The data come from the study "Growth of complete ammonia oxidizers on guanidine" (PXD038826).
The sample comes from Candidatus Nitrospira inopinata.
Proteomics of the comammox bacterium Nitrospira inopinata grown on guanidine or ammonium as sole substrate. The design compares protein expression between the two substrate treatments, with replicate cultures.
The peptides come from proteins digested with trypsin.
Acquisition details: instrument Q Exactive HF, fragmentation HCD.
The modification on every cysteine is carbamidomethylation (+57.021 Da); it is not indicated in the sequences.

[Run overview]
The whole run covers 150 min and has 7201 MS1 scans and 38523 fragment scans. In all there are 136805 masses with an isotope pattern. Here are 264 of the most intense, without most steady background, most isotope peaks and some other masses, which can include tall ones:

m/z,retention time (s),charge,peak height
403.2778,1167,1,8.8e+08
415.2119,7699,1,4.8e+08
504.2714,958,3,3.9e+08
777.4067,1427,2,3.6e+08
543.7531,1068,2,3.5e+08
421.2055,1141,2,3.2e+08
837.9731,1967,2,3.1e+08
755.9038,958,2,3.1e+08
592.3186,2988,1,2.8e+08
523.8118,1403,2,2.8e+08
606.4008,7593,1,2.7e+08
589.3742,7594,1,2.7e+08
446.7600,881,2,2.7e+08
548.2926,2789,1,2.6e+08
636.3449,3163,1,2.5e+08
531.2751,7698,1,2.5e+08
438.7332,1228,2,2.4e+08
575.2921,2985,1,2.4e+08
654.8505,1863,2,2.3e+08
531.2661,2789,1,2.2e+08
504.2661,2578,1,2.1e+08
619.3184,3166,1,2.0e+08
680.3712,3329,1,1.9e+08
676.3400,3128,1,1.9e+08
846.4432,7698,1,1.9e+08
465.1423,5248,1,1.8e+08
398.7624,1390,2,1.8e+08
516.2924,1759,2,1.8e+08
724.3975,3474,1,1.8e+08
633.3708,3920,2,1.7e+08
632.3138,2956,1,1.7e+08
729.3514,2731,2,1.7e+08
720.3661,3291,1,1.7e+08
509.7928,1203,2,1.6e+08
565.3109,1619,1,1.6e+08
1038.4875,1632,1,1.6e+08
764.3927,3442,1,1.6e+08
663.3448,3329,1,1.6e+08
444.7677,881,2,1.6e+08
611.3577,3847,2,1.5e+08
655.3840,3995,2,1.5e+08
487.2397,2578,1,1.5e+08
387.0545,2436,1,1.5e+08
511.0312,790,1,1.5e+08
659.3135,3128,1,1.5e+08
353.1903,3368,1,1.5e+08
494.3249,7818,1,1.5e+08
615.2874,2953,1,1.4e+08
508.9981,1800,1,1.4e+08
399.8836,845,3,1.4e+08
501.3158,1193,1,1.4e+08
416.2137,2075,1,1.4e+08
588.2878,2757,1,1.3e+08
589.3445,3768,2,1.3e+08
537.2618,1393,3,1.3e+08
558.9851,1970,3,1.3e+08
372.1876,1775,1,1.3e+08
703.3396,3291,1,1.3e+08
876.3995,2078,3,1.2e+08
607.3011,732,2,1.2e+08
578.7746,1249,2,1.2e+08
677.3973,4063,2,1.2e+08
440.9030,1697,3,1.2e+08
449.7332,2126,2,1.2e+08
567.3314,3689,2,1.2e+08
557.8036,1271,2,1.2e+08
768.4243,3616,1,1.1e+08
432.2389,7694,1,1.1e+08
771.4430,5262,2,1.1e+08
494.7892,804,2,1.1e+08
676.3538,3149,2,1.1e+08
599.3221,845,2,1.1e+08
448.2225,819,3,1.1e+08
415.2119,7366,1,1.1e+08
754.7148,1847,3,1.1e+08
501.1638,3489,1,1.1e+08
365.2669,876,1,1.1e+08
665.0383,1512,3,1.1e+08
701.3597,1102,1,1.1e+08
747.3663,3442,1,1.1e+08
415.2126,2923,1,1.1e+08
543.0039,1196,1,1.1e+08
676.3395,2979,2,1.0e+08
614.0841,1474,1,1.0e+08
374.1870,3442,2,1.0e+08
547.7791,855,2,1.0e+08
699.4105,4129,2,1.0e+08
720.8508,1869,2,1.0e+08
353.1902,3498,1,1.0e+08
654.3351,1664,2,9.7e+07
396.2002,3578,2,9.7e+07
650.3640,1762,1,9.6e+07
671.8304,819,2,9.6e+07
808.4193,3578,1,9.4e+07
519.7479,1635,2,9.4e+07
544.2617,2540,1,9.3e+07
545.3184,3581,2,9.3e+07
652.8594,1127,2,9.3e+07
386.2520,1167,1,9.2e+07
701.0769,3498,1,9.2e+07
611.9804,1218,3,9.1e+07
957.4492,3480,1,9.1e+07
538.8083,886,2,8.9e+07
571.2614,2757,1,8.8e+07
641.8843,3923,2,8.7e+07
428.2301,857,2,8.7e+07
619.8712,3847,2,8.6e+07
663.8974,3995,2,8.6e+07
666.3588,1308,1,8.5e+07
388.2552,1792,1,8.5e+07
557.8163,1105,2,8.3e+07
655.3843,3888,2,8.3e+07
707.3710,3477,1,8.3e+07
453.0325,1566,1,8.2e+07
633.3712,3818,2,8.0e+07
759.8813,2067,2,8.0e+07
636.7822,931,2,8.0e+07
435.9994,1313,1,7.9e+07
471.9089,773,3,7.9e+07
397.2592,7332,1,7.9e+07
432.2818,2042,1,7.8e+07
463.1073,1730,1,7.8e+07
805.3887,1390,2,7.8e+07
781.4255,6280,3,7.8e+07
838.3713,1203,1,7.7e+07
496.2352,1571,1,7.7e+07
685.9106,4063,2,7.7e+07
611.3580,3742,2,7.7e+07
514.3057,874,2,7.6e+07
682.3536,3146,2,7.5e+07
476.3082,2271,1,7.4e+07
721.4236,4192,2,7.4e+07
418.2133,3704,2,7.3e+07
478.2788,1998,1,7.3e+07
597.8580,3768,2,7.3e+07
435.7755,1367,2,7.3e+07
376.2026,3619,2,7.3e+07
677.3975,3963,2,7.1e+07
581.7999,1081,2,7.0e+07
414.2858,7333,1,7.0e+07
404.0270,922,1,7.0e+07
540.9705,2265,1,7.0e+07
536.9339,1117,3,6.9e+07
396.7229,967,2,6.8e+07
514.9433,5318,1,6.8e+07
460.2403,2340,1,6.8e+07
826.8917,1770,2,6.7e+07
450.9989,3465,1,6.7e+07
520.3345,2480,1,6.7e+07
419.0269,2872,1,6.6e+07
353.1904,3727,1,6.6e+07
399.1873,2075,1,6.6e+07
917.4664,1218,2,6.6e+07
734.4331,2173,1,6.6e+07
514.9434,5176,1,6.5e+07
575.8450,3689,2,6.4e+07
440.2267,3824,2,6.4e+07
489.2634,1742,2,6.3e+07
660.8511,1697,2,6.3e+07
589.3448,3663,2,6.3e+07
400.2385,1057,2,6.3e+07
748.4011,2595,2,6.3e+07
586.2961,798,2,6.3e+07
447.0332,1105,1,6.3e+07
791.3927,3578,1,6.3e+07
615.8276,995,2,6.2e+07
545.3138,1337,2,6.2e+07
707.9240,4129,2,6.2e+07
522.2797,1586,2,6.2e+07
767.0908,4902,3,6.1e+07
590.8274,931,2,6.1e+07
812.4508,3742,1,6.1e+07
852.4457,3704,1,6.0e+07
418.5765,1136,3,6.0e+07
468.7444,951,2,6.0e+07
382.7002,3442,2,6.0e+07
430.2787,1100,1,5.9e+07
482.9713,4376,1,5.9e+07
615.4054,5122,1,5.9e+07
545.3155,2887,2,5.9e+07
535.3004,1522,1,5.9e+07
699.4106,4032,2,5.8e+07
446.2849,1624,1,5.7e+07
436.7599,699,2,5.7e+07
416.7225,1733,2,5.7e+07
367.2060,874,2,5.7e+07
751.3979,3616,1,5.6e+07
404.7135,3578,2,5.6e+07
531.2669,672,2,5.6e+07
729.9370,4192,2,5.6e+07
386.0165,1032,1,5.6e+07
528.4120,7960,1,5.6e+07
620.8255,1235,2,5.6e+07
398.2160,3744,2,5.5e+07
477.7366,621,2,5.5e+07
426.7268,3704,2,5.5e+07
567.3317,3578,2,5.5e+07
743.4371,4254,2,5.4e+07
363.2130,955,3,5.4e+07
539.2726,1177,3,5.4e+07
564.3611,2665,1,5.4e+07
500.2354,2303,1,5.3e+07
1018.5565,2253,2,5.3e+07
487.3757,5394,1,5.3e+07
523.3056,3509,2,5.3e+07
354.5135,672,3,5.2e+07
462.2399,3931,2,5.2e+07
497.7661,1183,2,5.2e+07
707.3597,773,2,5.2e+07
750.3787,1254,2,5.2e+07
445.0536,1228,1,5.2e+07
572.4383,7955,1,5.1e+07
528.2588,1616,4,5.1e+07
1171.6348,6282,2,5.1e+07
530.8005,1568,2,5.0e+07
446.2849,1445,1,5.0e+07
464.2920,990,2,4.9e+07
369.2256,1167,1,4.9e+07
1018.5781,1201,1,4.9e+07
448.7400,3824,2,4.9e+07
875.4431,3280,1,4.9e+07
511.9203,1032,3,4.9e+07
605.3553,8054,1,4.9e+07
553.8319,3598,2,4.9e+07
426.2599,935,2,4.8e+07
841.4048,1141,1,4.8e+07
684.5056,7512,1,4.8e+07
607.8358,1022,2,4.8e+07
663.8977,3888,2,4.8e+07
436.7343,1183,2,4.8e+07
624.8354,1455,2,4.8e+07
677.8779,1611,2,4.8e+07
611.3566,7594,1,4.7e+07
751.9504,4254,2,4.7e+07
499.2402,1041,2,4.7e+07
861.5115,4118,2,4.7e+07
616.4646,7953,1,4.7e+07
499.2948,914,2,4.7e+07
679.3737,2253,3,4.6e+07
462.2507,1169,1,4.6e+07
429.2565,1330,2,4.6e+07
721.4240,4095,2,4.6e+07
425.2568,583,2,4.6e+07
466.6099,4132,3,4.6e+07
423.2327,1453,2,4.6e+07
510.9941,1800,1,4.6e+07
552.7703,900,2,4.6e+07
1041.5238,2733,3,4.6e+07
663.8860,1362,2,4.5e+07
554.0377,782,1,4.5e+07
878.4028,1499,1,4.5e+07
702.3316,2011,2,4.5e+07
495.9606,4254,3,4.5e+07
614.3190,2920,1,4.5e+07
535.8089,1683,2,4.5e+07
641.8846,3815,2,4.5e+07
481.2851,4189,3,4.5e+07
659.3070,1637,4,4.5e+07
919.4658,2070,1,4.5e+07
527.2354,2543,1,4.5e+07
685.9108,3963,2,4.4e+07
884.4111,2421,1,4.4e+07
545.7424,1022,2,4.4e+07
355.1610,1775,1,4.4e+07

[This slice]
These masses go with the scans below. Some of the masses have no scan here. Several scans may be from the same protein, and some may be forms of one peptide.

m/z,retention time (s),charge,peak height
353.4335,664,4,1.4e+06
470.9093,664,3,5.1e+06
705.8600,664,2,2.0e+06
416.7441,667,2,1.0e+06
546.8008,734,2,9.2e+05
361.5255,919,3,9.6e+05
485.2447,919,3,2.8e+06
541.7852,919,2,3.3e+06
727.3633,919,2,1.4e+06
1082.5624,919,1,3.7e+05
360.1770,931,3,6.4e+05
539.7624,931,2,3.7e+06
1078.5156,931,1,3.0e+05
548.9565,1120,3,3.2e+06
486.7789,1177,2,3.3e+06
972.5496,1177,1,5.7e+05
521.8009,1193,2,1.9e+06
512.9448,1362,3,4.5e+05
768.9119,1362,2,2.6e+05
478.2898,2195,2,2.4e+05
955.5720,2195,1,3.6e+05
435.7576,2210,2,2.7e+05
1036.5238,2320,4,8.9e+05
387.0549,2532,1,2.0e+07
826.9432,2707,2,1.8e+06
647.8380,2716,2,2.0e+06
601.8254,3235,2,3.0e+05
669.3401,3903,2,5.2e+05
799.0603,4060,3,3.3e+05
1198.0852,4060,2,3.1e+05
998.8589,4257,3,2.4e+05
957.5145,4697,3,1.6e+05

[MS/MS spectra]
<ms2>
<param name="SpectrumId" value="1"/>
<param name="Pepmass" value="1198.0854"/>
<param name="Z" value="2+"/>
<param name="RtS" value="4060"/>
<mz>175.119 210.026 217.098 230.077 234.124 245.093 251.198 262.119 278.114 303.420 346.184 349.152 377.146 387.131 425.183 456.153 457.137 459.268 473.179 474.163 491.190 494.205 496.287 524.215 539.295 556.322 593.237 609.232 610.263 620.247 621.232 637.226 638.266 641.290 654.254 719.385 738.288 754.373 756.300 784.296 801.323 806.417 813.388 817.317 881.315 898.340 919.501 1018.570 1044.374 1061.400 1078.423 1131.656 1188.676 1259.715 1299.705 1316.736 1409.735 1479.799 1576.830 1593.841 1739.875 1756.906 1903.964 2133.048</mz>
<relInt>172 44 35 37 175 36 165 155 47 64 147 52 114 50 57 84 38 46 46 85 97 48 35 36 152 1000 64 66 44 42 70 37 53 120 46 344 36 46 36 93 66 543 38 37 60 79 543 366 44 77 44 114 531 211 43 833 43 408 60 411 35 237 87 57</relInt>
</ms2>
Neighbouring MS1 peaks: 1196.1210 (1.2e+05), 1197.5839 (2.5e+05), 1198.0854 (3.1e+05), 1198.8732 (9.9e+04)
Best candidate: NFGGDFYNYGAGLVLSYPLGNR picked at isotope +1 [confident, 99%]
Protein: Putative Outer membrane efflux protein (NITINOP_3265, A0A0S4KXZ3, Candidatus Nitrospira)
Fragment ions:
175.119 → y1
230.077 → int. GGD
234.124 → a2
245.093 → b2-NH3
262.119 → b2
278.114 → int. YN
346.184 → y3
349.152 → int. YGAG
377.146 → int. FGGD
425.183 → int. FYN
459.268 → y4
473.179 → b5-H2O
474.163 → b5-NH3
491.190 → b5
539.295 → y5-NH3
556.322 → y5
620.247 → b6-H2O
621.232 → b6-NH3
719.385 → y6
784.296 → b7-NH3
801.323 → b7
806.417 → y7
898.340 → b8-NH3
919.501 → y8
1018.570 → y9
1061.400 → b9-NH3
1078.423 → b9
1131.656 → y10
1188.676 → y11
1259.715 → y12
1299.705 → y13-NH3
1316.736 → y13
1479.799 → y14
1593.841 → y15
1739.875 → y16-NH3
1756.906 → y16
1903.964 → y17
2133.048 → y20

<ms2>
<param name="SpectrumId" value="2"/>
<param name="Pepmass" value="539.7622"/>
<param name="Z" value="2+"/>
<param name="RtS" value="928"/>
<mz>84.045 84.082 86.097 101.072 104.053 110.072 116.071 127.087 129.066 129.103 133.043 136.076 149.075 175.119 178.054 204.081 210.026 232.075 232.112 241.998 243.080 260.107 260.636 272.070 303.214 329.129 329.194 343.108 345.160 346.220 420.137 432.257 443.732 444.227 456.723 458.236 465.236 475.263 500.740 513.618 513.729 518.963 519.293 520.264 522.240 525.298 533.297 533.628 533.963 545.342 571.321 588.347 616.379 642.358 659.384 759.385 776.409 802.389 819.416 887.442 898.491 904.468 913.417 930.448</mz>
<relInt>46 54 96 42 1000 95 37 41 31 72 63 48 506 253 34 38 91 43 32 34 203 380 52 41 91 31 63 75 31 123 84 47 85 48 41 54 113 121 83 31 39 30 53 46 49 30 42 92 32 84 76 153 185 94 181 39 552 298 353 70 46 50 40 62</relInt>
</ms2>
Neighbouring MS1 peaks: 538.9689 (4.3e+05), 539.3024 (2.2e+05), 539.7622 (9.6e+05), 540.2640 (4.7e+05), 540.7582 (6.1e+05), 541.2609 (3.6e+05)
Best candidate: MQCALEK[+43.0058]R [probable, 90%]
Protein: D-3-phosphoglycerate dehydrogenase (serA, A0A0S4KUY6, Candidatus Nitrospira)
Fragment ions:
84.045 → Imm-E-H2O
86.097 → Imm-L/I
101.072 → Imm-Q
104.053 → Imm-M
133.043 → Imm-C(cam)
175.119 → y1
204.081 → int. CA-CO
232.075 → int. CA
232.112 → a2
243.080 → b2-NH3
260.107 → b2
329.194 → y2-NH3
345.160 → int. CAL
346.220 → y2
420.137 → b3
458.236 → y3-NH3
465.236 → y7-H2O^2
475.263 → y3
571.321 → y4-NH3
588.347 → y4
642.358 → y5-NH3
659.384 → y5
802.389 → y6-NH3
819.416 → y6
930.448 → y7-NH3

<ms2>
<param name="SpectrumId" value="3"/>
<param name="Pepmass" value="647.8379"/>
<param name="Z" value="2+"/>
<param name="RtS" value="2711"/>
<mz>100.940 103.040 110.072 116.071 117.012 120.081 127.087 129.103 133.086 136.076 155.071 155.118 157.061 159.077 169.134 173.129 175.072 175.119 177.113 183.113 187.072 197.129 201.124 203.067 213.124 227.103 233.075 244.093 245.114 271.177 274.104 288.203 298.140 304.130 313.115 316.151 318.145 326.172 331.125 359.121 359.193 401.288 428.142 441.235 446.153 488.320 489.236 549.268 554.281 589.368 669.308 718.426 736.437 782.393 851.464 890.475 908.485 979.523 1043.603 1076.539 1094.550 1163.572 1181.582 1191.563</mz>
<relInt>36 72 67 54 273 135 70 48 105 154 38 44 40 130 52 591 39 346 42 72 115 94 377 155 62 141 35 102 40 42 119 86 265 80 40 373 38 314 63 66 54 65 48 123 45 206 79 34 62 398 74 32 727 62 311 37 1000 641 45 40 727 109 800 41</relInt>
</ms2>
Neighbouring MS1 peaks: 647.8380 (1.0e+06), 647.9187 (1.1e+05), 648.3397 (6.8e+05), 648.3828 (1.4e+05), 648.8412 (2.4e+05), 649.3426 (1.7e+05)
Best candidate: ISDAGDFTSLIR [confident, 99%]
Protein: D-3-phosphoglycerate dehydrogenase (serA, A0A0S4KUY6, Candidatus Nitrospira)
Fragment ions:
120.081 → Imm-F
159.077 → int. DA-CO
173.129 → a2
175.072 → int. SD-CO
175.119 → y1
183.113 → b2-H2O
187.072 → int. DA
201.124 → b2
203.067 → int. SD
244.093 → int. DAG
271.177 → y2-NH3
274.104 → int. SDA
288.203 → y2
298.140 → b3-H2O
316.151 → b3
331.125 → int. SDAG
359.121 → int. DAGD
401.288 → y3
488.320 → y4
589.368 → y5
718.426 → y6-H2O
736.437 → y6
851.464 → y7
890.475 → y8-H2O
908.485 → y8
979.523 → y9
1076.539 → y10-H2O
1094.550 → y10
1163.572 → y11-H2O
1181.582 → y11

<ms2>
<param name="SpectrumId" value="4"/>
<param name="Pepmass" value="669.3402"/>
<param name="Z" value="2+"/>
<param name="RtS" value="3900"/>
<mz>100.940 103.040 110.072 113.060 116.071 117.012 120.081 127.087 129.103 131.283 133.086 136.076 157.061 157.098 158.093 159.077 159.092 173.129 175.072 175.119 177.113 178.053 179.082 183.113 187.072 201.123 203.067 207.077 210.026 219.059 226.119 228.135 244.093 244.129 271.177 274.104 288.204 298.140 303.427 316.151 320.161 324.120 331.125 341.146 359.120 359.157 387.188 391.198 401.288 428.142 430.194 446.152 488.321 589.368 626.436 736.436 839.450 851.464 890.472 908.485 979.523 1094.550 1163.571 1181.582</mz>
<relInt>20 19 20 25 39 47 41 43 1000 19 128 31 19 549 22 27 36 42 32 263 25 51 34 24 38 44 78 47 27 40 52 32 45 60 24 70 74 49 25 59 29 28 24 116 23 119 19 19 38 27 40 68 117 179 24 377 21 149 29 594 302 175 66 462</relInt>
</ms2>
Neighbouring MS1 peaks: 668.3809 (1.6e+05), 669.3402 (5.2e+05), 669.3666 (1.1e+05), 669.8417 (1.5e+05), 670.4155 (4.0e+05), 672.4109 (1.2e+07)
Against scan 3, this peptide measures about 43.00 Da heavier. Shared peaks include scan 3's y4, y5, y6, y7, y8, y9, y10 and y11. Moved by the same mass: scan 3's b2 to 244.129, b3 to 359.157.
Best candidate: [+43.0058]-ISDAGDFTSLIR [probable, 85%] / something else [unlikely, 15%]
Protein: D-3-phosphoglycerate dehydrogenase (serA, A0A0S4KUY6, Candidatus Nitrospira)
Fragment ions:
120.081 → Imm-F
129.103 → a1
157.098 → b1
158.093 → y1-NH3
159.077 → int. DA-CO
173.129 → int. SL-CO
175.072 → int. SD-CO
175.119 → y1
183.113 → int. SL-H2O
187.072 → int. DA
201.123 → int. SL
203.067 → int. SD
226.119 → b2-H2O
244.093 → int. DAG
244.129 → b2
271.177 → y2-NH3
274.104 → int. SDA
288.204 → y2
331.125 → int. SDAG
341.146 → b3-H2O
359.120 → int. DAGD
359.157 → b3
401.288 → y3
430.194 → b4
488.321 → y4
589.368 → y5
736.436 → y6
851.464 → y7
890.472 → y8-H2O
908.485 → y8
979.523 → y9
1094.550 → y10
1163.571 → b11
1181.582 → y11

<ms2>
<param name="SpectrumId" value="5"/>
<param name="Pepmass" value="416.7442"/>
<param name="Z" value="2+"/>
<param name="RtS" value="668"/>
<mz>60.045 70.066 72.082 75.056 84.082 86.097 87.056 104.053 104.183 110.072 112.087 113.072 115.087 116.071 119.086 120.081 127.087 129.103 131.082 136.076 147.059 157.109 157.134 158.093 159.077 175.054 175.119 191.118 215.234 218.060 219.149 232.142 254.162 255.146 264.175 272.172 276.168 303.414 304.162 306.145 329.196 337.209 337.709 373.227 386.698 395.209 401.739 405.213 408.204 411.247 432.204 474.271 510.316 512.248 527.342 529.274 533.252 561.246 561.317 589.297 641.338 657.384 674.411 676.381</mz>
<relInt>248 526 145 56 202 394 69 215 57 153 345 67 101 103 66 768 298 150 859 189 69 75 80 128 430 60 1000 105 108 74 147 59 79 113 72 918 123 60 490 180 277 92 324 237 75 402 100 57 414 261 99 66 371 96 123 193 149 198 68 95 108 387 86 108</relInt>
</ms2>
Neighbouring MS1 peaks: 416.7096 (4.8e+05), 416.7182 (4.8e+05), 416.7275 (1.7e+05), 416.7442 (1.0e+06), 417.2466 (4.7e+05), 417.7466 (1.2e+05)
Best candidate: SAFVRPR [confident, 99%]
Protein: Cell shape-determining protein MreB (mreB, A0A0S4KP19, Candidatus Nitrospira)
Fragment ions:
60.045 → a1
70.066 → Imm-P
72.082 → Imm-V
112.087 → Imm-R-NH3
120.081 → Imm-F
131.082 → a2
157.109 → y1-H2O
158.093 → y1-NH3
159.077 → b2
175.119 → y1
254.162 → y2-H2O
255.146 → y2-NH3
264.175 → y4^2
272.172 → y2
306.145 → b3
329.196 → y5-NH3^2
337.709 → y5^2
373.227 → y6^2
405.213 → b4
411.247 → y3-NH3
510.316 → y4-NH3
527.342 → y4
561.317 → b5
641.338 → b6-NH3
657.384 → y5-NH3
674.411 → y5

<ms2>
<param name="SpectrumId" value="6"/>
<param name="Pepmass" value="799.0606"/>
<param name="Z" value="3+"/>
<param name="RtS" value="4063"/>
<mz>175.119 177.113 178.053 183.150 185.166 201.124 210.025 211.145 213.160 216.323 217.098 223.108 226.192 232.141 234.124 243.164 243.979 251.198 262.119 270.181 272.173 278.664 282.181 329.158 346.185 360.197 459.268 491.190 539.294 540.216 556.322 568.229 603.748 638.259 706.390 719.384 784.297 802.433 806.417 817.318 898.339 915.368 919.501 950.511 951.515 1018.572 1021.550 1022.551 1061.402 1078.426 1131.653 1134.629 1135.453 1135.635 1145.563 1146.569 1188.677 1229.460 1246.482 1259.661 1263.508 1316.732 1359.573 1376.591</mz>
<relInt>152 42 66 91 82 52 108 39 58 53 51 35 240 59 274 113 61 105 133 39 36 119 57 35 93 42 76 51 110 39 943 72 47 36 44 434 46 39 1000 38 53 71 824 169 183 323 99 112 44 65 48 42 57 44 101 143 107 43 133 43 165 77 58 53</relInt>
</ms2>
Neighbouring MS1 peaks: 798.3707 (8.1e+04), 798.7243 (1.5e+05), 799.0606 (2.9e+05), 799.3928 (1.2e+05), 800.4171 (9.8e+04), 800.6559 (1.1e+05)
Best candidate: NFGGDFYNYGAGLVLSYPLGNR picked at isotope +1 [confident, 99%]
Protein: Putative Outer membrane efflux protein (NITINOP_3265, A0A0S4KXZ3, Candidatus Nitrospira)
Fragment ions:
175.119 → y1
183.150 → int. PL-CO
185.166 → int. LV-CO
201.124 → int. LS
211.145 → int. PL
213.160 → int. LV
234.124 → a2
262.119 → b2
270.181 → int. GLV
278.664 → y5^2
329.158 → y3-NH3
346.185 → y3
360.197 → y6^2
459.268 → y4
491.190 → b5
539.294 → y5-NH3
556.322 → y5
638.259 → b6
719.384 → y6
784.297 → b7-NH3
806.417 → y7
898.339 → b8-NH3
915.368 → b8
919.501 → y8
1018.572 → y9
1061.402 → b9-NH3
1078.426 → b9
1131.653 → y10
1135.453 → b10
1188.677 → y11
1246.482 → b12-NH3
1263.508 → b12
1316.732 → y13
1359.573 → b13-NH3
1376.591 → b13

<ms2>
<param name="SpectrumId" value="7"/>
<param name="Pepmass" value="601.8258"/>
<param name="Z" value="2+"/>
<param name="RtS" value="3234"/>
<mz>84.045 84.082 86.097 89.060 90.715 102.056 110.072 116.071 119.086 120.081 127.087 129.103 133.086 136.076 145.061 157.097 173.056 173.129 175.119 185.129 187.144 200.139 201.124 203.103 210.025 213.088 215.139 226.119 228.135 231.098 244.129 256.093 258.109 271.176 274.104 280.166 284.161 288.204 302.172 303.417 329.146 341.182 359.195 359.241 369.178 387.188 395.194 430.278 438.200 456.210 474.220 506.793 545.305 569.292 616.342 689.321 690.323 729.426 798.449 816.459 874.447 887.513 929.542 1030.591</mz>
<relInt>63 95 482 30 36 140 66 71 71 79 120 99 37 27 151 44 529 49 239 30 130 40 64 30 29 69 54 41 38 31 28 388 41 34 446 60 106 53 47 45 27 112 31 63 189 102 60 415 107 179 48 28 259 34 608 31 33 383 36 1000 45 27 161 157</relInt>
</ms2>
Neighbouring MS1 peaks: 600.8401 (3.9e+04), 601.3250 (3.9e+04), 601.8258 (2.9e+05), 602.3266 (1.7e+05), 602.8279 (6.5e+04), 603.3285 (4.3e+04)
Best candidate: [+43.0058]-ETLSLADAALR [probable, 90%]
Protein: Putative Outer membrane efflux protein (NITINOP_3265, A0A0S4KXZ3, Candidatus Nitrospira)
Fragment ions:
84.045 → Imm-E-H2O
86.097 → Imm-L/I
102.056 → Imm-E
145.061 → a1
173.056 → b1
173.129 → int. LS-CO
175.119 → y1
185.129 → int. LA
187.144 → int. TL-CO
201.124 → int. LS
215.139 → int. TL
256.093 → b2-H2O
258.109 → int. ADA
271.176 → y2-NH3
274.104 → b2
284.161 → int. TLS-H2O
288.204 → y2
302.172 → int. TLS
329.146 → int. ADAA
359.195 → a3
359.241 → y3
369.178 → b3-H2O
387.188 → b3
430.278 → y4
456.210 → b4-H2O
474.220 → b4
506.793 → y10-H2O^2
545.305 → y5
569.292 → b5-H2O
616.342 → y6
729.426 → y7
798.449 → y8-H2O
816.459 → y8
929.542 → y9
1030.591 → y10

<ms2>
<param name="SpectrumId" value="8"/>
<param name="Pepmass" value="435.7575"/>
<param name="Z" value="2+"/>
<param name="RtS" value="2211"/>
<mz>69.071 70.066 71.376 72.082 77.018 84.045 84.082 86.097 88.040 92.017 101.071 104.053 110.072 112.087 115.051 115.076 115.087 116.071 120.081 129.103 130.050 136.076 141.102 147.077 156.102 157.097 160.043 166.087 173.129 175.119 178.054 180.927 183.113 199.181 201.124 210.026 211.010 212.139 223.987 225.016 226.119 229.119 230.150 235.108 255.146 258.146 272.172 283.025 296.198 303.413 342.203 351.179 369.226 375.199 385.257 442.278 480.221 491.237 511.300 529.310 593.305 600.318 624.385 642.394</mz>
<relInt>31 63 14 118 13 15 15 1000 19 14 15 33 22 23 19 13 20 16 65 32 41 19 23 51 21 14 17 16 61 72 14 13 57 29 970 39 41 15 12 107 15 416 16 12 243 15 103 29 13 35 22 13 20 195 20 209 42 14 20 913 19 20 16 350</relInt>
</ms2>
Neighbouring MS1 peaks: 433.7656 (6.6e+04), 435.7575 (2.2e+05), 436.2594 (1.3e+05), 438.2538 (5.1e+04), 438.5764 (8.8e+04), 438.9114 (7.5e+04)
Best candidate: DLISGIPR [confident, 99%]
Protein: Cell shape-determining protein MreB (mreB, A0A0S4KP19, Candidatus Nitrospira)
Fragment ions:
70.066 → Imm-P
86.097 → Imm-L/I
88.040 → a1
112.087 → Imm-R-NH3
175.119 → y1
201.124 → a2
229.119 → b2
255.146 → y2-NH3
258.146 → int. ISG
272.172 → y2
342.203 → b3
385.257 → y3
442.278 → y4
511.300 → y5-H2O
529.310 → y5
624.385 → y6-H2O
642.394 → y6

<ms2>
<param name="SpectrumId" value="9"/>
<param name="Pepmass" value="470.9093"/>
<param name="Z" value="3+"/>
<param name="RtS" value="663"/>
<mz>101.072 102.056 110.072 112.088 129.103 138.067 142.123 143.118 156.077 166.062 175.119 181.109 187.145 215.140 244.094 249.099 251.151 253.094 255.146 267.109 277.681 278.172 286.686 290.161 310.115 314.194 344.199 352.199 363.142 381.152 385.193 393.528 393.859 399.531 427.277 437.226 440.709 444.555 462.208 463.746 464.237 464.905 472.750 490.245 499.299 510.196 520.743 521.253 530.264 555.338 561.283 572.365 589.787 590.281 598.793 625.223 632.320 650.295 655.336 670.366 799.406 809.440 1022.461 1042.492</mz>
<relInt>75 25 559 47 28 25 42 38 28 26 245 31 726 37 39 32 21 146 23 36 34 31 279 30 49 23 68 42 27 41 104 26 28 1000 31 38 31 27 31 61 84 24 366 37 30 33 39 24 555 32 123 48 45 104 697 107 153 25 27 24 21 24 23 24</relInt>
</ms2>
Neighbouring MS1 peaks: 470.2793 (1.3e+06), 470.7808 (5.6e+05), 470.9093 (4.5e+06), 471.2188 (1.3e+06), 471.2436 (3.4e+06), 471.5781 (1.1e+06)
Best candidate: TIHDQEDQLRR [confident, 99%]
Protein: Putative Outer membrane efflux protein (NITINOP_3265, A0A0S4KXZ3, Candidatus Nitrospira)
Fragment ions:
101.072 → Imm-Q
102.056 → Imm-E
110.072 → Imm-H
112.088 → Imm-R-NH3
175.119 → y1
187.145 → a2
215.140 → b2
244.094 → int. DQ
251.151 → int. IH
253.094 → int. HD
278.172 → y4-NH3^2
286.686 → y4^2
314.194 → y2-NH3
344.199 → y5^2
352.199 → b3
381.152 → int. HDQ
399.531 → y9^3
427.277 → y3-NH3
437.226 → y10^3
463.746 → y7-H2O^2
464.237 → y7-NH3^2
464.905 → prec-H2O^3
472.750 → y7^2
510.196 → int. HDQE
521.253 → y8-H2O^2
530.264 → y8^2
555.338 → y4-NH3
572.365 → y4
589.787 → y9-H2O^2
590.281 → y9-NH3^2
598.793 → y9^2
655.336 → y10^2
670.366 → y5-NH3
799.406 → y6-NH3
1042.492 → y8-NH3

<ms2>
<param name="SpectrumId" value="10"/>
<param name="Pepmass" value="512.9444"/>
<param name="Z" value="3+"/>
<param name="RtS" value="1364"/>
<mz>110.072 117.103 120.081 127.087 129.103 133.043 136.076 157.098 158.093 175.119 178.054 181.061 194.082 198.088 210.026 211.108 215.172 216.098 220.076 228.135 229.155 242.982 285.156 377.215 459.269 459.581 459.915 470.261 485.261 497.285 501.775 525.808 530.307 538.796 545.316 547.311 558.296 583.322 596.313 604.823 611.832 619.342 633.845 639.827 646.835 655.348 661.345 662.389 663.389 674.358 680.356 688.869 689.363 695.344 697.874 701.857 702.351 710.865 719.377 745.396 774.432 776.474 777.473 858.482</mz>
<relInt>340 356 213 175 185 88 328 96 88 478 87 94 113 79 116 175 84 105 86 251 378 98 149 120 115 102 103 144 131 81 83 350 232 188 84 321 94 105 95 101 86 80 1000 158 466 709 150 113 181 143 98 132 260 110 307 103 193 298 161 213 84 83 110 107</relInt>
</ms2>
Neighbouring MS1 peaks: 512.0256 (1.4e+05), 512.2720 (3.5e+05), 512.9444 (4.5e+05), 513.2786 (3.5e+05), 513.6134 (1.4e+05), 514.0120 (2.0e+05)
Best candidate: VQTDFK[+43.0058]RIETTR [probable, 85%] / something else [unlikely, 15%]
Protein: Putative Outer membrane efflux protein (NITINOP_3265, A0A0S4KXZ3, Candidatus Nitrospira)
Fragment ions:
120.081 → Imm-F
158.093 → y1-NH3
175.119 → y1
211.108 → b2-NH3
228.135 → b2
377.215 → y3
538.796 → y8-NH3^2
547.311 → y8^2
596.313 → y9-NH3^2
604.823 → y9^2
619.342 → y5
646.835 → y10-NH3^2
655.348 → y10^2
710.865 → y11-NH3^2
719.377 → y11^2

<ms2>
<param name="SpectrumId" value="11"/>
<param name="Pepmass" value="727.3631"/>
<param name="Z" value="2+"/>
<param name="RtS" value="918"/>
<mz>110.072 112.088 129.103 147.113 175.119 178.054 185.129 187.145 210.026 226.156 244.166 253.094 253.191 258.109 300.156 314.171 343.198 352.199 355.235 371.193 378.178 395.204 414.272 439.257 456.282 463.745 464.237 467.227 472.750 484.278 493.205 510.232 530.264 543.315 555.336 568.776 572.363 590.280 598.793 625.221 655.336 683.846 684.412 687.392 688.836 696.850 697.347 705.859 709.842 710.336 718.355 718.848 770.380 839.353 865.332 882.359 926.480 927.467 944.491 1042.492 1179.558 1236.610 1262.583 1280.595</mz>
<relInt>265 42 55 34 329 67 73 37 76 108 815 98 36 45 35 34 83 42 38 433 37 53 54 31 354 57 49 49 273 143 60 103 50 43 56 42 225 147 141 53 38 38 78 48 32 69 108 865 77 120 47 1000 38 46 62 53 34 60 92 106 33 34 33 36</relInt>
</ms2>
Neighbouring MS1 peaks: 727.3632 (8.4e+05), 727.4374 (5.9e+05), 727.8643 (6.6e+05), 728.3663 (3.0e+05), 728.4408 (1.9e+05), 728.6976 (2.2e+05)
Compared with scan 9, the neutral mass is about 43.01 Da heavier. Recurring here: that scan's y1, y4, y7^2, y8^2, y9^2 and y10^2. Moved by the same mass: scan 9's b3 to 395.204.
Best candidate: [+43.0058]-TIHDQEDQLRR [probable, 85%] / something else [unlikely, 15%]
Protein: Putative Outer membrane efflux protein (NITINOP_3265, A0A0S4KXZ3, Candidatus Nitrospira)
Fragment ions:
110.072 → Imm-H
112.088 → Imm-R-NH3
175.119 → y1
253.094 → int. HD
258.109 → int. QE
395.204 → b3
463.745 → y7-H2O^2
464.237 → y7-NH3^2
472.750 → y7^2
510.232 → b4
530.264 → y8^2
555.336 → y4-NH3
572.363 → y4
590.280 → y9-NH3^2
598.793 → y9^2
655.336 → y10^2
687.392 → y5
718.355 → prec-H2O^2
718.848 → prec-NH3^2
865.332 → b7-NH3
882.359 → b7
926.480 → y7-H2O
927.467 → y7-NH3
944.491 → y7
1042.492 → y8-NH3
1179.558 → y9-NH3
1262.583 → b10-NH3

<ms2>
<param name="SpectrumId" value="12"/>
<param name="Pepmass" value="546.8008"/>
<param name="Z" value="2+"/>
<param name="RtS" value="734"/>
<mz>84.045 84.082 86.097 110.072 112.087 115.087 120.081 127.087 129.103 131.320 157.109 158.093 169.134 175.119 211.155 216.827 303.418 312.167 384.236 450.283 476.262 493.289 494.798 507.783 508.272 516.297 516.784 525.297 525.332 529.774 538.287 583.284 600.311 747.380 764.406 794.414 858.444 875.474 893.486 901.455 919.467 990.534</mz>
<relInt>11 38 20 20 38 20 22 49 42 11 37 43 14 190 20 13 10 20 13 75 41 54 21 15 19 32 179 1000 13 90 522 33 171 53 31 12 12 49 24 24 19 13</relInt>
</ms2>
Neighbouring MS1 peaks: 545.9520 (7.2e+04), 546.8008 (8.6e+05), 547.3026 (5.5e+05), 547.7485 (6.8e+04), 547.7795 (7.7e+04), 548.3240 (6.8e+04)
Best candidate: RVQTDFK[+43.0058]R [probable, 90%]
Protein: Putative Outer membrane efflux protein (NITINOP_3265, A0A0S4KXZ3, Candidatus Nitrospira)
Fragment ions:
84.045 → Imm-Q-NH3
112.087 → Imm-R-NH3
120.081 → Imm-F
157.109 → y1-H2O
158.093 → y1-NH3
175.119 → y1
384.236 → b3
476.262 → y3-NH3
493.289 → y3
538.287 → prec-NH3^2
583.284 → b5-NH3
600.311 → b5
747.380 → b6
901.455 → b7-NH3
919.467 → y7-NH3

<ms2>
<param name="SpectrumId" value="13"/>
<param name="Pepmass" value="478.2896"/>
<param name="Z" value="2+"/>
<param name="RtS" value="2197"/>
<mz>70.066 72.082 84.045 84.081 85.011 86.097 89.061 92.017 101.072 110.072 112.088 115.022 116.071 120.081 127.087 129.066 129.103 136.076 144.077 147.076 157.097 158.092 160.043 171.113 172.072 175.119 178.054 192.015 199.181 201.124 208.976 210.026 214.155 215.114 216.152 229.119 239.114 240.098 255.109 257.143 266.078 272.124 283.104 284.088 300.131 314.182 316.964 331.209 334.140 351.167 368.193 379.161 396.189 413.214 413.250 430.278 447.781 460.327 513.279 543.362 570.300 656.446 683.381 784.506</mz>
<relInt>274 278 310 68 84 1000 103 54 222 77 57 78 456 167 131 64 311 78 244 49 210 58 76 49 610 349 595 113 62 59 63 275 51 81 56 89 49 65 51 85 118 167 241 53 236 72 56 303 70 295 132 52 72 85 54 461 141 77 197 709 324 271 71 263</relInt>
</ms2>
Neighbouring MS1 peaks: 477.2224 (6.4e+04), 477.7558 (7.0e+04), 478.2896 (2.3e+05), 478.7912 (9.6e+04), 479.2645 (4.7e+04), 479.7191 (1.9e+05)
Best candidate: [+43.0058]-QQIIVGVR [probable, 90%]
Protein: Putative Outer membrane efflux protein (NITINOP_3265, A0A0S4KXZ3, Candidatus Nitrospira)
Fragment ions:
72.082 → Imm-V
84.045 → Imm-Q-NH3
86.097 → Imm-L/I
101.072 → Imm-Q
112.088 → Imm-R-NH3
129.103 → int. VG-CO
144.077 → a1
157.097 → int. VG
158.092 → y1-NH3
172.072 → b1
175.119 → y1
283.104 → b2-NH3
300.131 → b2
314.182 → y3-NH3
331.209 → y3
396.189 → b3-NH3
413.214 → b3
413.250 → y4-NH3
430.278 → y4
543.362 → y5
656.446 → y6
784.506 → y7

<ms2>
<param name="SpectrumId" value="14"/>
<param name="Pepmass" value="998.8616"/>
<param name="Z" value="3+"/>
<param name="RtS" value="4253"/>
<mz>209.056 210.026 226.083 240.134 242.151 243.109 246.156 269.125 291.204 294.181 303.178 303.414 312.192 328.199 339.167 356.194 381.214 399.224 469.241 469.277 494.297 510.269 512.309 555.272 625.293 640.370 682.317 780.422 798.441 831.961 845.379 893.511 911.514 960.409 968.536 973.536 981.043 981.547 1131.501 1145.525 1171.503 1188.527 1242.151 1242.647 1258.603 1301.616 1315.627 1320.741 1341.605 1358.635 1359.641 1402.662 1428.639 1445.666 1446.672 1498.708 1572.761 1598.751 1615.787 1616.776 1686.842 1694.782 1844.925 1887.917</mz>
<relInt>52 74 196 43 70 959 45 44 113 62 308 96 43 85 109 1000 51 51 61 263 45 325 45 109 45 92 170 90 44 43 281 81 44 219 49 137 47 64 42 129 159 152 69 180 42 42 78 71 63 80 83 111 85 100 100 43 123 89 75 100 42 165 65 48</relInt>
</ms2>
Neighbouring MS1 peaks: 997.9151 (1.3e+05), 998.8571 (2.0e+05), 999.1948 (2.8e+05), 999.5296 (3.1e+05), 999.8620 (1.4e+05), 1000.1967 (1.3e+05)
Best candidate: NQLLPTLSLQGTIGLSGLGK[+43.0058]DYGDSFTR [probable, 90%]
Protein: Putative Outer membrane efflux protein (NITINOP_3265, A0A0S4KXZ3, Candidatus Nitrospira)
Fragment ions:
226.083 → b2-NH3
242.151 → int. QL
243.109 → b2
294.181 → int. LPT-H2O
312.192 → int. LPT
328.199 → a3
339.167 → b3-NH3
356.194 → b3
399.224 → int. PTLS
469.277 → b4
510.269 → y4
512.309 → int. PTLSL
625.293 → y5
640.370 → int. PTLSLQ
682.317 → y6
845.379 → y7
960.409 → y8
1131.501 → y9
1171.503 → y10-NH3
1188.527 → y10
1301.616 → y11
1341.605 → y12-NH3
1358.635 → y12
1359.641 → y12 isotope
1428.639 → y13-NH3
1445.666 → y13
1446.672 → y13 isotope
1598.751 → y15-NH3
1615.787 → y15
1616.776 → y15 isotope

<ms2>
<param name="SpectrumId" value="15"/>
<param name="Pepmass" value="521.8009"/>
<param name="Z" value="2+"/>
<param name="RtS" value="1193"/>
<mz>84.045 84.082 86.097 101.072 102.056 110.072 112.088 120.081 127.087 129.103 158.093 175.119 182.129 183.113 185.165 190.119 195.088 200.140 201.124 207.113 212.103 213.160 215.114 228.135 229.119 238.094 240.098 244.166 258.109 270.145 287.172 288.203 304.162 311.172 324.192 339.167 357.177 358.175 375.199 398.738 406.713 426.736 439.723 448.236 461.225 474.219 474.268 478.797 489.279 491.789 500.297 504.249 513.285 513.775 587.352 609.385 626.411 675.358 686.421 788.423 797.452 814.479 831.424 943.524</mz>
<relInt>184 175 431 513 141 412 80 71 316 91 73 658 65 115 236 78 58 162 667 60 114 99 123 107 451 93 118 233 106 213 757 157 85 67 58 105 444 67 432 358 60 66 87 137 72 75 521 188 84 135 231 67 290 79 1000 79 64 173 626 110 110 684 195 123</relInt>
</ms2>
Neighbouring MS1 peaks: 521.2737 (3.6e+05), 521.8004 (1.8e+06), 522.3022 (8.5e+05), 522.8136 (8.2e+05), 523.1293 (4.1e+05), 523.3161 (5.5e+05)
Best candidate: VEQVLVAER [confident, 99%]
Protein: Putative Outer membrane efflux protein (NITINOP_3265, A0A0S4KXZ3, Candidatus Nitrospira)
Fragment ions:
84.045 → Imm-E-H2O
86.097 → Imm-L/I
101.072 → Imm-Q
102.056 → Imm-E
112.088 → Imm-R-NH3
158.093 → y1-NH3
175.119 → y1
185.165 → int. VL-CO
200.140 → int. QV-CO
201.124 → a2
213.160 → int. VL
228.135 → int. QV
229.119 → b2
240.098 → int. EQ-H2O
258.109 → int. EQ
304.162 → y2
339.167 → b3-H2O
357.177 → b3
358.175 → y3-NH3
375.199 → y3
398.738 → y7-H2O^2
474.268 → y4
513.285 → prec-NH3^2
587.352 → y5
686.421 → y6
797.452 → y7-NH3
814.479 → y7
943.524 → y8

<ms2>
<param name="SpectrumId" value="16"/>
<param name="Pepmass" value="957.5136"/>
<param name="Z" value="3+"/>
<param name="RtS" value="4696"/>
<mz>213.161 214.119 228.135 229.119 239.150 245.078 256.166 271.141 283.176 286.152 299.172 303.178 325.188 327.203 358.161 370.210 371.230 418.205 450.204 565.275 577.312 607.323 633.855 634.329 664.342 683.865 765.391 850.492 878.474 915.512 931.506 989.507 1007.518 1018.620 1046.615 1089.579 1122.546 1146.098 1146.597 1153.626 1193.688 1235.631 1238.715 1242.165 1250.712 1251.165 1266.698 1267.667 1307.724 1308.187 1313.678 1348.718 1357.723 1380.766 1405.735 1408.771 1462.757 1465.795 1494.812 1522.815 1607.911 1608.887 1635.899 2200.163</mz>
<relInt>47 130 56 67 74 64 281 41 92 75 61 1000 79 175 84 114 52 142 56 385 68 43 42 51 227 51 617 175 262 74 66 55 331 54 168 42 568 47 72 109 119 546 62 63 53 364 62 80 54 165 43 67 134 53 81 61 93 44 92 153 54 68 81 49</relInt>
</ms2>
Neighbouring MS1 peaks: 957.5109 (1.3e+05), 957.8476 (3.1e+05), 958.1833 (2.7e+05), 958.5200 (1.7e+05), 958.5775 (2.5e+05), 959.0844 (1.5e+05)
Best candidate: [+43.0058]-IVNPLNRPVFGGTGGILDEITVFDQR [likely, 65%] / something else [unlikely, 35%]
Protein: Putative Outer membrane efflux protein (NITINOP_3265, A0A0S4KXZ3, Candidatus Nitrospira), if the peptide is right
Fragment ions:
214.119 → int. VN
228.135 → int. LN
229.119 → int. LD
245.078 → int. DE
256.166 → b2
286.152 → y2-NH3
303.178 → y2
325.188 → int. NPL
358.161 → int. LDE
370.210 → b3
418.205 → y3
565.275 → y4
664.342 → y5
765.391 → y6
850.492 → b7
878.474 → y7
989.507 → y8-H2O
1007.518 → y8
1018.620 → a9
1046.615 → b9
1122.546 → y9
1146.098 → y21^2
1146.597 → y21^2 isotope
1153.626 → b22^2
1193.688 → b10
1235.631 → y10
1242.165 → y23-H2O^2
1250.712 → b11
1251.165 → y23^2
1307.724 → b12
1308.187 → y24^2
1348.718 → y11
1357.723 → y25^2
1405.735 → y12
1408.771 → b13
1462.757 → y13
1465.795 → b14
1522.815 → b15
1607.911 → a16
1635.899 → b16

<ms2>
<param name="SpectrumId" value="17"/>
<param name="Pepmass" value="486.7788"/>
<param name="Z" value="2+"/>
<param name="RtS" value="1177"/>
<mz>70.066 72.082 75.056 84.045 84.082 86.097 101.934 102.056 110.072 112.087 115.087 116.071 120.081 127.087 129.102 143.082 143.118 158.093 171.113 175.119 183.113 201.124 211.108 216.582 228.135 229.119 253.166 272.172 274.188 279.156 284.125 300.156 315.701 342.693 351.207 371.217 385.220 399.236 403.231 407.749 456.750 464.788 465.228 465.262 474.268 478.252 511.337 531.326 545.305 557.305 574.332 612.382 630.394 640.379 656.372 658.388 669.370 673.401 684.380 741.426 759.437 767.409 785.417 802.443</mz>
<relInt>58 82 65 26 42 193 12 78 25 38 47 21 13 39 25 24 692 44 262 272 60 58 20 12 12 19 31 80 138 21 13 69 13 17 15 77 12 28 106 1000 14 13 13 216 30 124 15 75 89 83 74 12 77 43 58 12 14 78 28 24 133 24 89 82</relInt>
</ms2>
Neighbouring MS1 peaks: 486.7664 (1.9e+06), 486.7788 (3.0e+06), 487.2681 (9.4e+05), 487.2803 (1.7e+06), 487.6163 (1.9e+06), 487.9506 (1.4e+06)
Best candidate: GIEVK[+43.0058]EVR [probable, 90%]
Protein: D-3-phosphoglycerate dehydrogenase (serA, A0A0S4KUY6, Candidatus Nitrospira)
Fragment ions:
72.082 → Imm-V
84.045 → Imm-E-H2O
86.097 → Imm-L/I
102.056 → Imm-E
112.087 → Imm-R-NH3
143.118 → a2
158.093 → y1-NH3
171.113 → b2
175.119 → y1
201.124 → int. EV-CO
211.108 → int. EV-H2O
229.119 → int. EV
274.188 → y2
279.156 → y4-NH3^2
300.156 → b3
385.220 → y3-H2O
403.231 → y3
557.305 → y4-NH3
574.332 → y4
656.372 → y5-NH3
673.401 → y5
785.417 → y6-NH3
802.443 → y6

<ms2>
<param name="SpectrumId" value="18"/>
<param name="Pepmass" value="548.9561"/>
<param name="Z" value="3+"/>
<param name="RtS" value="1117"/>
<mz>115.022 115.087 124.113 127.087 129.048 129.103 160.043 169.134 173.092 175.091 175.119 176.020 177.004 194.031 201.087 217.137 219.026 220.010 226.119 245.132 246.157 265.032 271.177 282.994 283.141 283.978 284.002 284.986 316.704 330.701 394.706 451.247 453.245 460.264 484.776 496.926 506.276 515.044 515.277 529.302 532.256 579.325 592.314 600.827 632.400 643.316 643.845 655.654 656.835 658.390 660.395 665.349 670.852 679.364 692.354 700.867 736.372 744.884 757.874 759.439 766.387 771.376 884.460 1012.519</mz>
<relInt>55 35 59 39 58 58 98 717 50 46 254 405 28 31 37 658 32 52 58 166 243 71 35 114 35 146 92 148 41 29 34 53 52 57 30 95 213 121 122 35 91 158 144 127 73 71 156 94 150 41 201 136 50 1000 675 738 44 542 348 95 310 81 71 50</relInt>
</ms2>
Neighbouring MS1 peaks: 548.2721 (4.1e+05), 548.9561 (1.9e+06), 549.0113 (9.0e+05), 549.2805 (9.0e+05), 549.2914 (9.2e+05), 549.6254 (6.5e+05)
Best candidate: IMAEK[+43.0058]QLQAERER [probable, 85%] / something else [unlikely, 15%]
Protein: Putative Outer membrane efflux protein (NITINOP_3265, A0A0S4KXZ3, Candidatus Nitrospira)
Fragment ions:
173.092 → int. AE-CO
175.119 → y1
201.087 → int. AE
217.137 → a2
245.132 → b2
394.706 → y6^2
451.247 → y7^2
460.264 → y3
506.276 → y8-H2O^2
515.277 → y8^2
592.314 → y9-NH3^2
600.827 → y9^2
643.316 → y5-NH3
656.835 → y10-NH3^2
665.349 → y10^2
692.354 → y11-NH3^2
700.867 → y11^2
757.874 → y12-NH3^2
766.387 → y12^2
771.376 → y6-NH3
884.460 → y7-NH3
1012.519 → y8-NH3

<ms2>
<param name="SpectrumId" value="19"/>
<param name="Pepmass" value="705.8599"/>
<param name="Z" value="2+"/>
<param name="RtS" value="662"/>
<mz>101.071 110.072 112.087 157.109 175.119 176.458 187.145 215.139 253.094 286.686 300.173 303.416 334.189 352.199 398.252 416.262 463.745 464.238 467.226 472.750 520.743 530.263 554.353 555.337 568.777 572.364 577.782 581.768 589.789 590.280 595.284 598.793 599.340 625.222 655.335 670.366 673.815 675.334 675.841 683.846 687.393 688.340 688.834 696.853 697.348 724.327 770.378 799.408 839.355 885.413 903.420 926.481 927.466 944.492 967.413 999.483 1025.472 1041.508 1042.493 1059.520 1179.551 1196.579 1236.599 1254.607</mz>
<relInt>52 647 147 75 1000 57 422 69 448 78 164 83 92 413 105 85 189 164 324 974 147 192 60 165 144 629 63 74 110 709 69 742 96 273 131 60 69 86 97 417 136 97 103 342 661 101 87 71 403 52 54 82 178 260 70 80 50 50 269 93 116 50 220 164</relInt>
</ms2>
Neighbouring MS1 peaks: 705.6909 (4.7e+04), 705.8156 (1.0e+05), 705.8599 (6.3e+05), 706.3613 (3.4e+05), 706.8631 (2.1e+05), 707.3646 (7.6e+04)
The same neutral mass as scan 9, in a different charge state and at about the same time. The peaks in common include that scan's b2, b3, y1, y4, y7^2, y8^2, y9^2 and y10^2.
Best candidate: TIHDQEDQLRR [confident, 99%]
Protein: Putative Outer membrane efflux protein (NITINOP_3265, A0A0S4KXZ3, Candidatus Nitrospira)
Fragment ions:
101.071 → Imm-Q
110.072 → Imm-H
112.087 → Imm-R-NH3
157.109 → y1-H2O
175.119 → y1
187.145 → a2
215.139 → b2
253.094 → int. HD
334.189 → b3-H2O
352.199 → b3
398.252 → int. QLR
463.745 → y7-H2O^2
464.238 → y7-NH3^2
467.226 → b4
472.750 → y7^2
530.263 → y8^2
554.353 → y4-H2O
555.337 → y4-NH3
572.364 → y4
589.789 → y9-H2O^2
590.280 → y9-NH3^2
595.284 → b5
598.793 → y9^2
655.335 → y10^2
670.366 → y5-NH3
687.393 → y5
696.853 → prec-H2O^2
697.348 → prec-NH3^2
724.327 → b6
799.408 → y6-NH3
839.355 → b7
926.481 → y7-H2O
927.466 → y7-NH3
944.492 → y7
967.413 → b8
1041.508 → y8-H2O
1042.493 → y8-NH3
1059.520 → y8
1179.551 → y9-NH3
1196.579 → y9
1236.599 → b10

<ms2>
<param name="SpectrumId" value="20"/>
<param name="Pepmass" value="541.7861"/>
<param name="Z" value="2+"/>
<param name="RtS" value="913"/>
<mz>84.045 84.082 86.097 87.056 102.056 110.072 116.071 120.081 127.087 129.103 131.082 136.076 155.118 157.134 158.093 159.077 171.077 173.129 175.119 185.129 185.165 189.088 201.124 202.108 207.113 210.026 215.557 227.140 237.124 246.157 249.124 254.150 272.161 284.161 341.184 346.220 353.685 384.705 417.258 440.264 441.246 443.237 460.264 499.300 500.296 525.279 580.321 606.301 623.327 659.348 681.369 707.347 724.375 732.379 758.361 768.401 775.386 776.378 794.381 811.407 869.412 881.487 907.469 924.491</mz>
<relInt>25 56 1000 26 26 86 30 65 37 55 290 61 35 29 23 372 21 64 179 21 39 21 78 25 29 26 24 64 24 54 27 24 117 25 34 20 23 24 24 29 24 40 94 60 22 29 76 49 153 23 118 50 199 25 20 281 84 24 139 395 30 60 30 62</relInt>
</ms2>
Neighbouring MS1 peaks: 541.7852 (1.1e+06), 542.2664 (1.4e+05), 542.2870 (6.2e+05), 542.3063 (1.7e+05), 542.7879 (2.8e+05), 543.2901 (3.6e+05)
Best candidate: SALSTYNK[+43.0058]R [probable, 90%]
Protein: Putative Outer membrane efflux protein (NITINOP_3265, A0A0S4KXZ3, Candidatus Nitrospira)
Fragment ions:
86.097 → Imm-L/I
87.056 → Imm-N
131.082 → a2
136.076 → Imm-Y
157.134 → int. AL-CO
158.093 → y1-NH3
159.077 → b2
171.077 → int. ST-H2O
173.129 → int. LS-CO
175.119 → y1
185.129 → int. AL
189.088 → int. ST
201.124 → int. LS
254.150 → b3-H2O
272.161 → b3
341.184 → b4-H2O
346.220 → y2
353.685 → y5-H2O^2
443.237 → y3-NH3
460.264 → y3
606.301 → y4-NH3
623.327 → y4
707.347 → y5-NH3
724.375 → y5
794.381 → y6-NH3
811.407 → y6
907.469 → y7-NH3
924.491 → y7

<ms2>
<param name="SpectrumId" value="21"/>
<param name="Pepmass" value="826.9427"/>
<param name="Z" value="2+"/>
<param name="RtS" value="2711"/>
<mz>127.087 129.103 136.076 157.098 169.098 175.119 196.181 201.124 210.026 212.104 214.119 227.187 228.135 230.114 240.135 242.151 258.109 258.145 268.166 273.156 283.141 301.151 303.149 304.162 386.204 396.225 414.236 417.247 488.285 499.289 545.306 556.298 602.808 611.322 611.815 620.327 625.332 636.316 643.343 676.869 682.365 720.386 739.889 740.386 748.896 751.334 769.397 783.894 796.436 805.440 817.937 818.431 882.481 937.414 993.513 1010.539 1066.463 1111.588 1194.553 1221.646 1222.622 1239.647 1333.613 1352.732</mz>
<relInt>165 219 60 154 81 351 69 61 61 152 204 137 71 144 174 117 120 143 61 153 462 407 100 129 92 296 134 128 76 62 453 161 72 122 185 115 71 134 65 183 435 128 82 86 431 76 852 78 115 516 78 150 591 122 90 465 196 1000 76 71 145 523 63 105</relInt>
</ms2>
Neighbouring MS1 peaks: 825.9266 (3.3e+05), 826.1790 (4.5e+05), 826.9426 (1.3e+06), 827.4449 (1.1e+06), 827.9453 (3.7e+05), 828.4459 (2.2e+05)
Best candidate: [+43.0058]-LGSLQTQLSHGAIER [probable, 90%]
Protein: D-3-phosphoglycerate dehydrogenase (serA, A0A0S4KUY6, Candidatus Nitrospira)
Fragment ions:
129.103 → a1
157.098 → b1
175.119 → y1
201.124 → int. SL
212.104 → int. QT-H2O
214.119 → b2
230.114 → int. QT
240.135 → int. GSL-H2O
242.151 → int. LQ
258.145 → int. GSL
273.156 → a3
283.141 → b3-H2O
301.151 → b3
304.162 → y2
386.204 → int. GSLQ
396.225 → b4-H2O
414.236 → b4
417.247 → y3
488.285 → y4
545.306 → y5
556.298 → y10^2
611.322 → y11-H2O^2
611.815 → y11-NH3^2
620.327 → y11^2
625.332 → b6-H2O
643.343 → b6
676.869 → y12^2
682.365 → y6
720.386 → y13^2
739.889 → b14^2
740.386 → y14-NH3^2
748.896 → y14^2
769.397 → y7
817.937 → prec-H2O^2
818.431 → prec-NH3^2
882.481 → y8
993.513 → y9-NH3
1010.539 → y9
1111.588 → y10
1221.646 → y11-H2O
1222.622 → y11-NH3
1239.647 → y11
1352.732 → y12

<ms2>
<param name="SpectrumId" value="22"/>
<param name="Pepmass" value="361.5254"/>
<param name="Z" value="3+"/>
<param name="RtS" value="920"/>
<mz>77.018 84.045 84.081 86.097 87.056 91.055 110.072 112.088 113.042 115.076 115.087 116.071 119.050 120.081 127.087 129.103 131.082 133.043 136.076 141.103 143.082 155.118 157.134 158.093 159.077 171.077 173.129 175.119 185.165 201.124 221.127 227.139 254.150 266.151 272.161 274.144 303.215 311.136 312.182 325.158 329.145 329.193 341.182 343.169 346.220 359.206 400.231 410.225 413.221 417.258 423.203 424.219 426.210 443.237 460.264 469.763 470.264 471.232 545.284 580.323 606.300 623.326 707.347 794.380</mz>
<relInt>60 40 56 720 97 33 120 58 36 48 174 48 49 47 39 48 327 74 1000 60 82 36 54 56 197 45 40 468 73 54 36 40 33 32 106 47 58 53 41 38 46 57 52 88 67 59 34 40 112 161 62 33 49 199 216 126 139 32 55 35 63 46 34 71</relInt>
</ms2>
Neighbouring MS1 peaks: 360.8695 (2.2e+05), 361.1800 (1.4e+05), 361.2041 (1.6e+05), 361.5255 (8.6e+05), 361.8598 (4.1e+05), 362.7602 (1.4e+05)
Same neutral mass as scan 20, in a different charge state and at about the same time. Recurring here: that scan's b2, b3, y1, y2, y3 and y4.
Best candidate: SALSTYNK[+43.0058]R [probable, 90%]
Protein: Putative Outer membrane efflux protein (NITINOP_3265, A0A0S4KXZ3, Candidatus Nitrospira)
Fragment ions:
86.097 → Imm-L/I
87.056 → Imm-N
112.088 → Imm-R-NH3
131.082 → a2
136.076 → Imm-Y
158.093 → y1-NH3
159.077 → b2
173.129 → int. LS-CO
175.119 → y1
201.124 → int. LS
254.150 → b3-H2O
272.161 → b3
329.193 → y2-NH3
341.182 → b4-H2O
346.220 → y2
443.237 → y3-NH3
460.264 → y3
606.300 → y4-NH3
623.326 → y4
707.347 → y5-NH3
794.380 → y6-NH3

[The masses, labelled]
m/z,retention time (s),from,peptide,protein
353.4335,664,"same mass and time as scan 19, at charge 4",TIHDQEDQLRR,Putative Outer membrane efflux protein (A0A0S4KXZ3)
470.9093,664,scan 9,TIHDQEDQLRR,Putative Outer membrane efflux protein (A0A0S4KXZ3)
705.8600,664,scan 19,TIHDQEDQLRR,Putative Outer membrane efflux protein (A0A0S4KXZ3)
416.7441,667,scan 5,SAFVRPR,mreB
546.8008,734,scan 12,RVQTDFK[+43.0058]R,Putative Outer membrane efflux protein (A0A0S4KXZ3)
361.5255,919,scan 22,SALSTYNK[+43.0058]R,Putative Outer membrane efflux protein (A0A0S4KXZ3)
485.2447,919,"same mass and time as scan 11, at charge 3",[+43.0058]-TIHDQEDQLRR,Putative Outer membrane efflux protein (A0A0S4KXZ3)
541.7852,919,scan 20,SALSTYNK[+43.0058]R,Putative Outer membrane efflux protein (A0A0S4KXZ3)
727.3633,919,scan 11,[+43.0058]-TIHDQEDQLRR,Putative Outer membrane efflux protein (A0A0S4KXZ3)
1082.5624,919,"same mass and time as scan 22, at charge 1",SALSTYNK[+43.0058]R,Putative Outer membrane efflux protein (A0A0S4KXZ3)
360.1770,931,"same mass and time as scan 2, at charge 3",MQCALEK[+43.0058]R,serA
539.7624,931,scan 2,MQCALEK[+43.0058]R,serA
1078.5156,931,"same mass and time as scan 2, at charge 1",MQCALEK[+43.0058]R,serA
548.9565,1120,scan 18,IMAEK[+43.0058]QLQAERER,Putative Outer membrane efflux protein (A0A0S4KXZ3)
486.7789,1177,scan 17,GIEVK[+43.0058]EVR,serA
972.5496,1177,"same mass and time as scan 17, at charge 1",GIEVK[+43.0058]EVR,serA
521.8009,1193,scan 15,VEQVLVAER,Putative Outer membrane efflux protein (A0A0S4KXZ3)
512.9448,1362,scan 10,VQTDFK[+43.0058]RIETTR,Putative Outer membrane efflux protein (A0A0S4KXZ3)
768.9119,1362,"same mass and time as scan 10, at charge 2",VQTDFK[+43.0058]RIETTR,Putative Outer membrane efflux protein (A0A0S4KXZ3)
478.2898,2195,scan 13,[+43.0058]-QQIIVGVR,Putative Outer membrane efflux protein (A0A0S4KXZ3)
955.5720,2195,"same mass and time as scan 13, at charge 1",[+43.0058]-QQIIVGVR,Putative Outer membrane efflux protein (A0A0S4KXZ3)
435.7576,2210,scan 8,DLISGIPR,mreB
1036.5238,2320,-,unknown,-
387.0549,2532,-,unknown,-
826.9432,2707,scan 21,[+43.0058]-LGSLQTQLSHGAIER,serA
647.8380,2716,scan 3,ISDAGDFTSLIR,serA
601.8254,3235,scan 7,[+43.0058]-ETLSLADAALR,Putative Outer membrane efflux protein (A0A0S4KXZ3)
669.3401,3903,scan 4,[+43.0058]-ISDAGDFTSLIR,serA
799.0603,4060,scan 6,NFGGDFYNYGAGLVLSYPLGNR picked at isotope +1,Putative Outer membrane efflux protein (A0A0S4KXZ3)
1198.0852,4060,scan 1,NFGGDFYNYGAGLVLSYPLGNR picked at isotope +1,Putative Outer membrane efflux protein (A0A0S4KXZ3)
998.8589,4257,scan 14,NQLLPTLSLQGTIGLSGLGK[+43.0058]DYGDSFTR,Putative Outer membrane efflux protein (A0A0S4KXZ3)
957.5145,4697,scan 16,[+43.0058]-IVNPLNRPVFGGTGGILDEITVFDQR (uncertain),"Putative Outer membrane efflux protein (A0A0S4KXZ3), if the peptide is right"

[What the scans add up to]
- Scans 1, 6, 7, 9, 10, 11, 12, 13, 14, 15, 18, 19, 20 and 22: 10 peptides of Putative Outer membrane efflux protein (NITINOP_3265, A0A0S4KXZ3, Candidatus Nitrospira). These scans cover residues 47-57, 273-292, 355-413, 429-436, 441-453 and 457-469 of its 524 residues. Scan 16 may belong here too.
- Scans 2, 3, 4, 17 and 21: 4 peptides of D-3-phosphoglycerate dehydrogenase (serA, A0A0S4KUY6, Candidatus Nitrospira). These scans cover residues 344-358, 405-424 and 493-500 of its 537 residues.
- Scans 5 and 8: 2 peptides of Cell shape-determining protein MreB (mreB, A0A0S4KP19, Candidatus Nitrospira). These scans cover residues 100-106 and 237-244 of its 349 residues.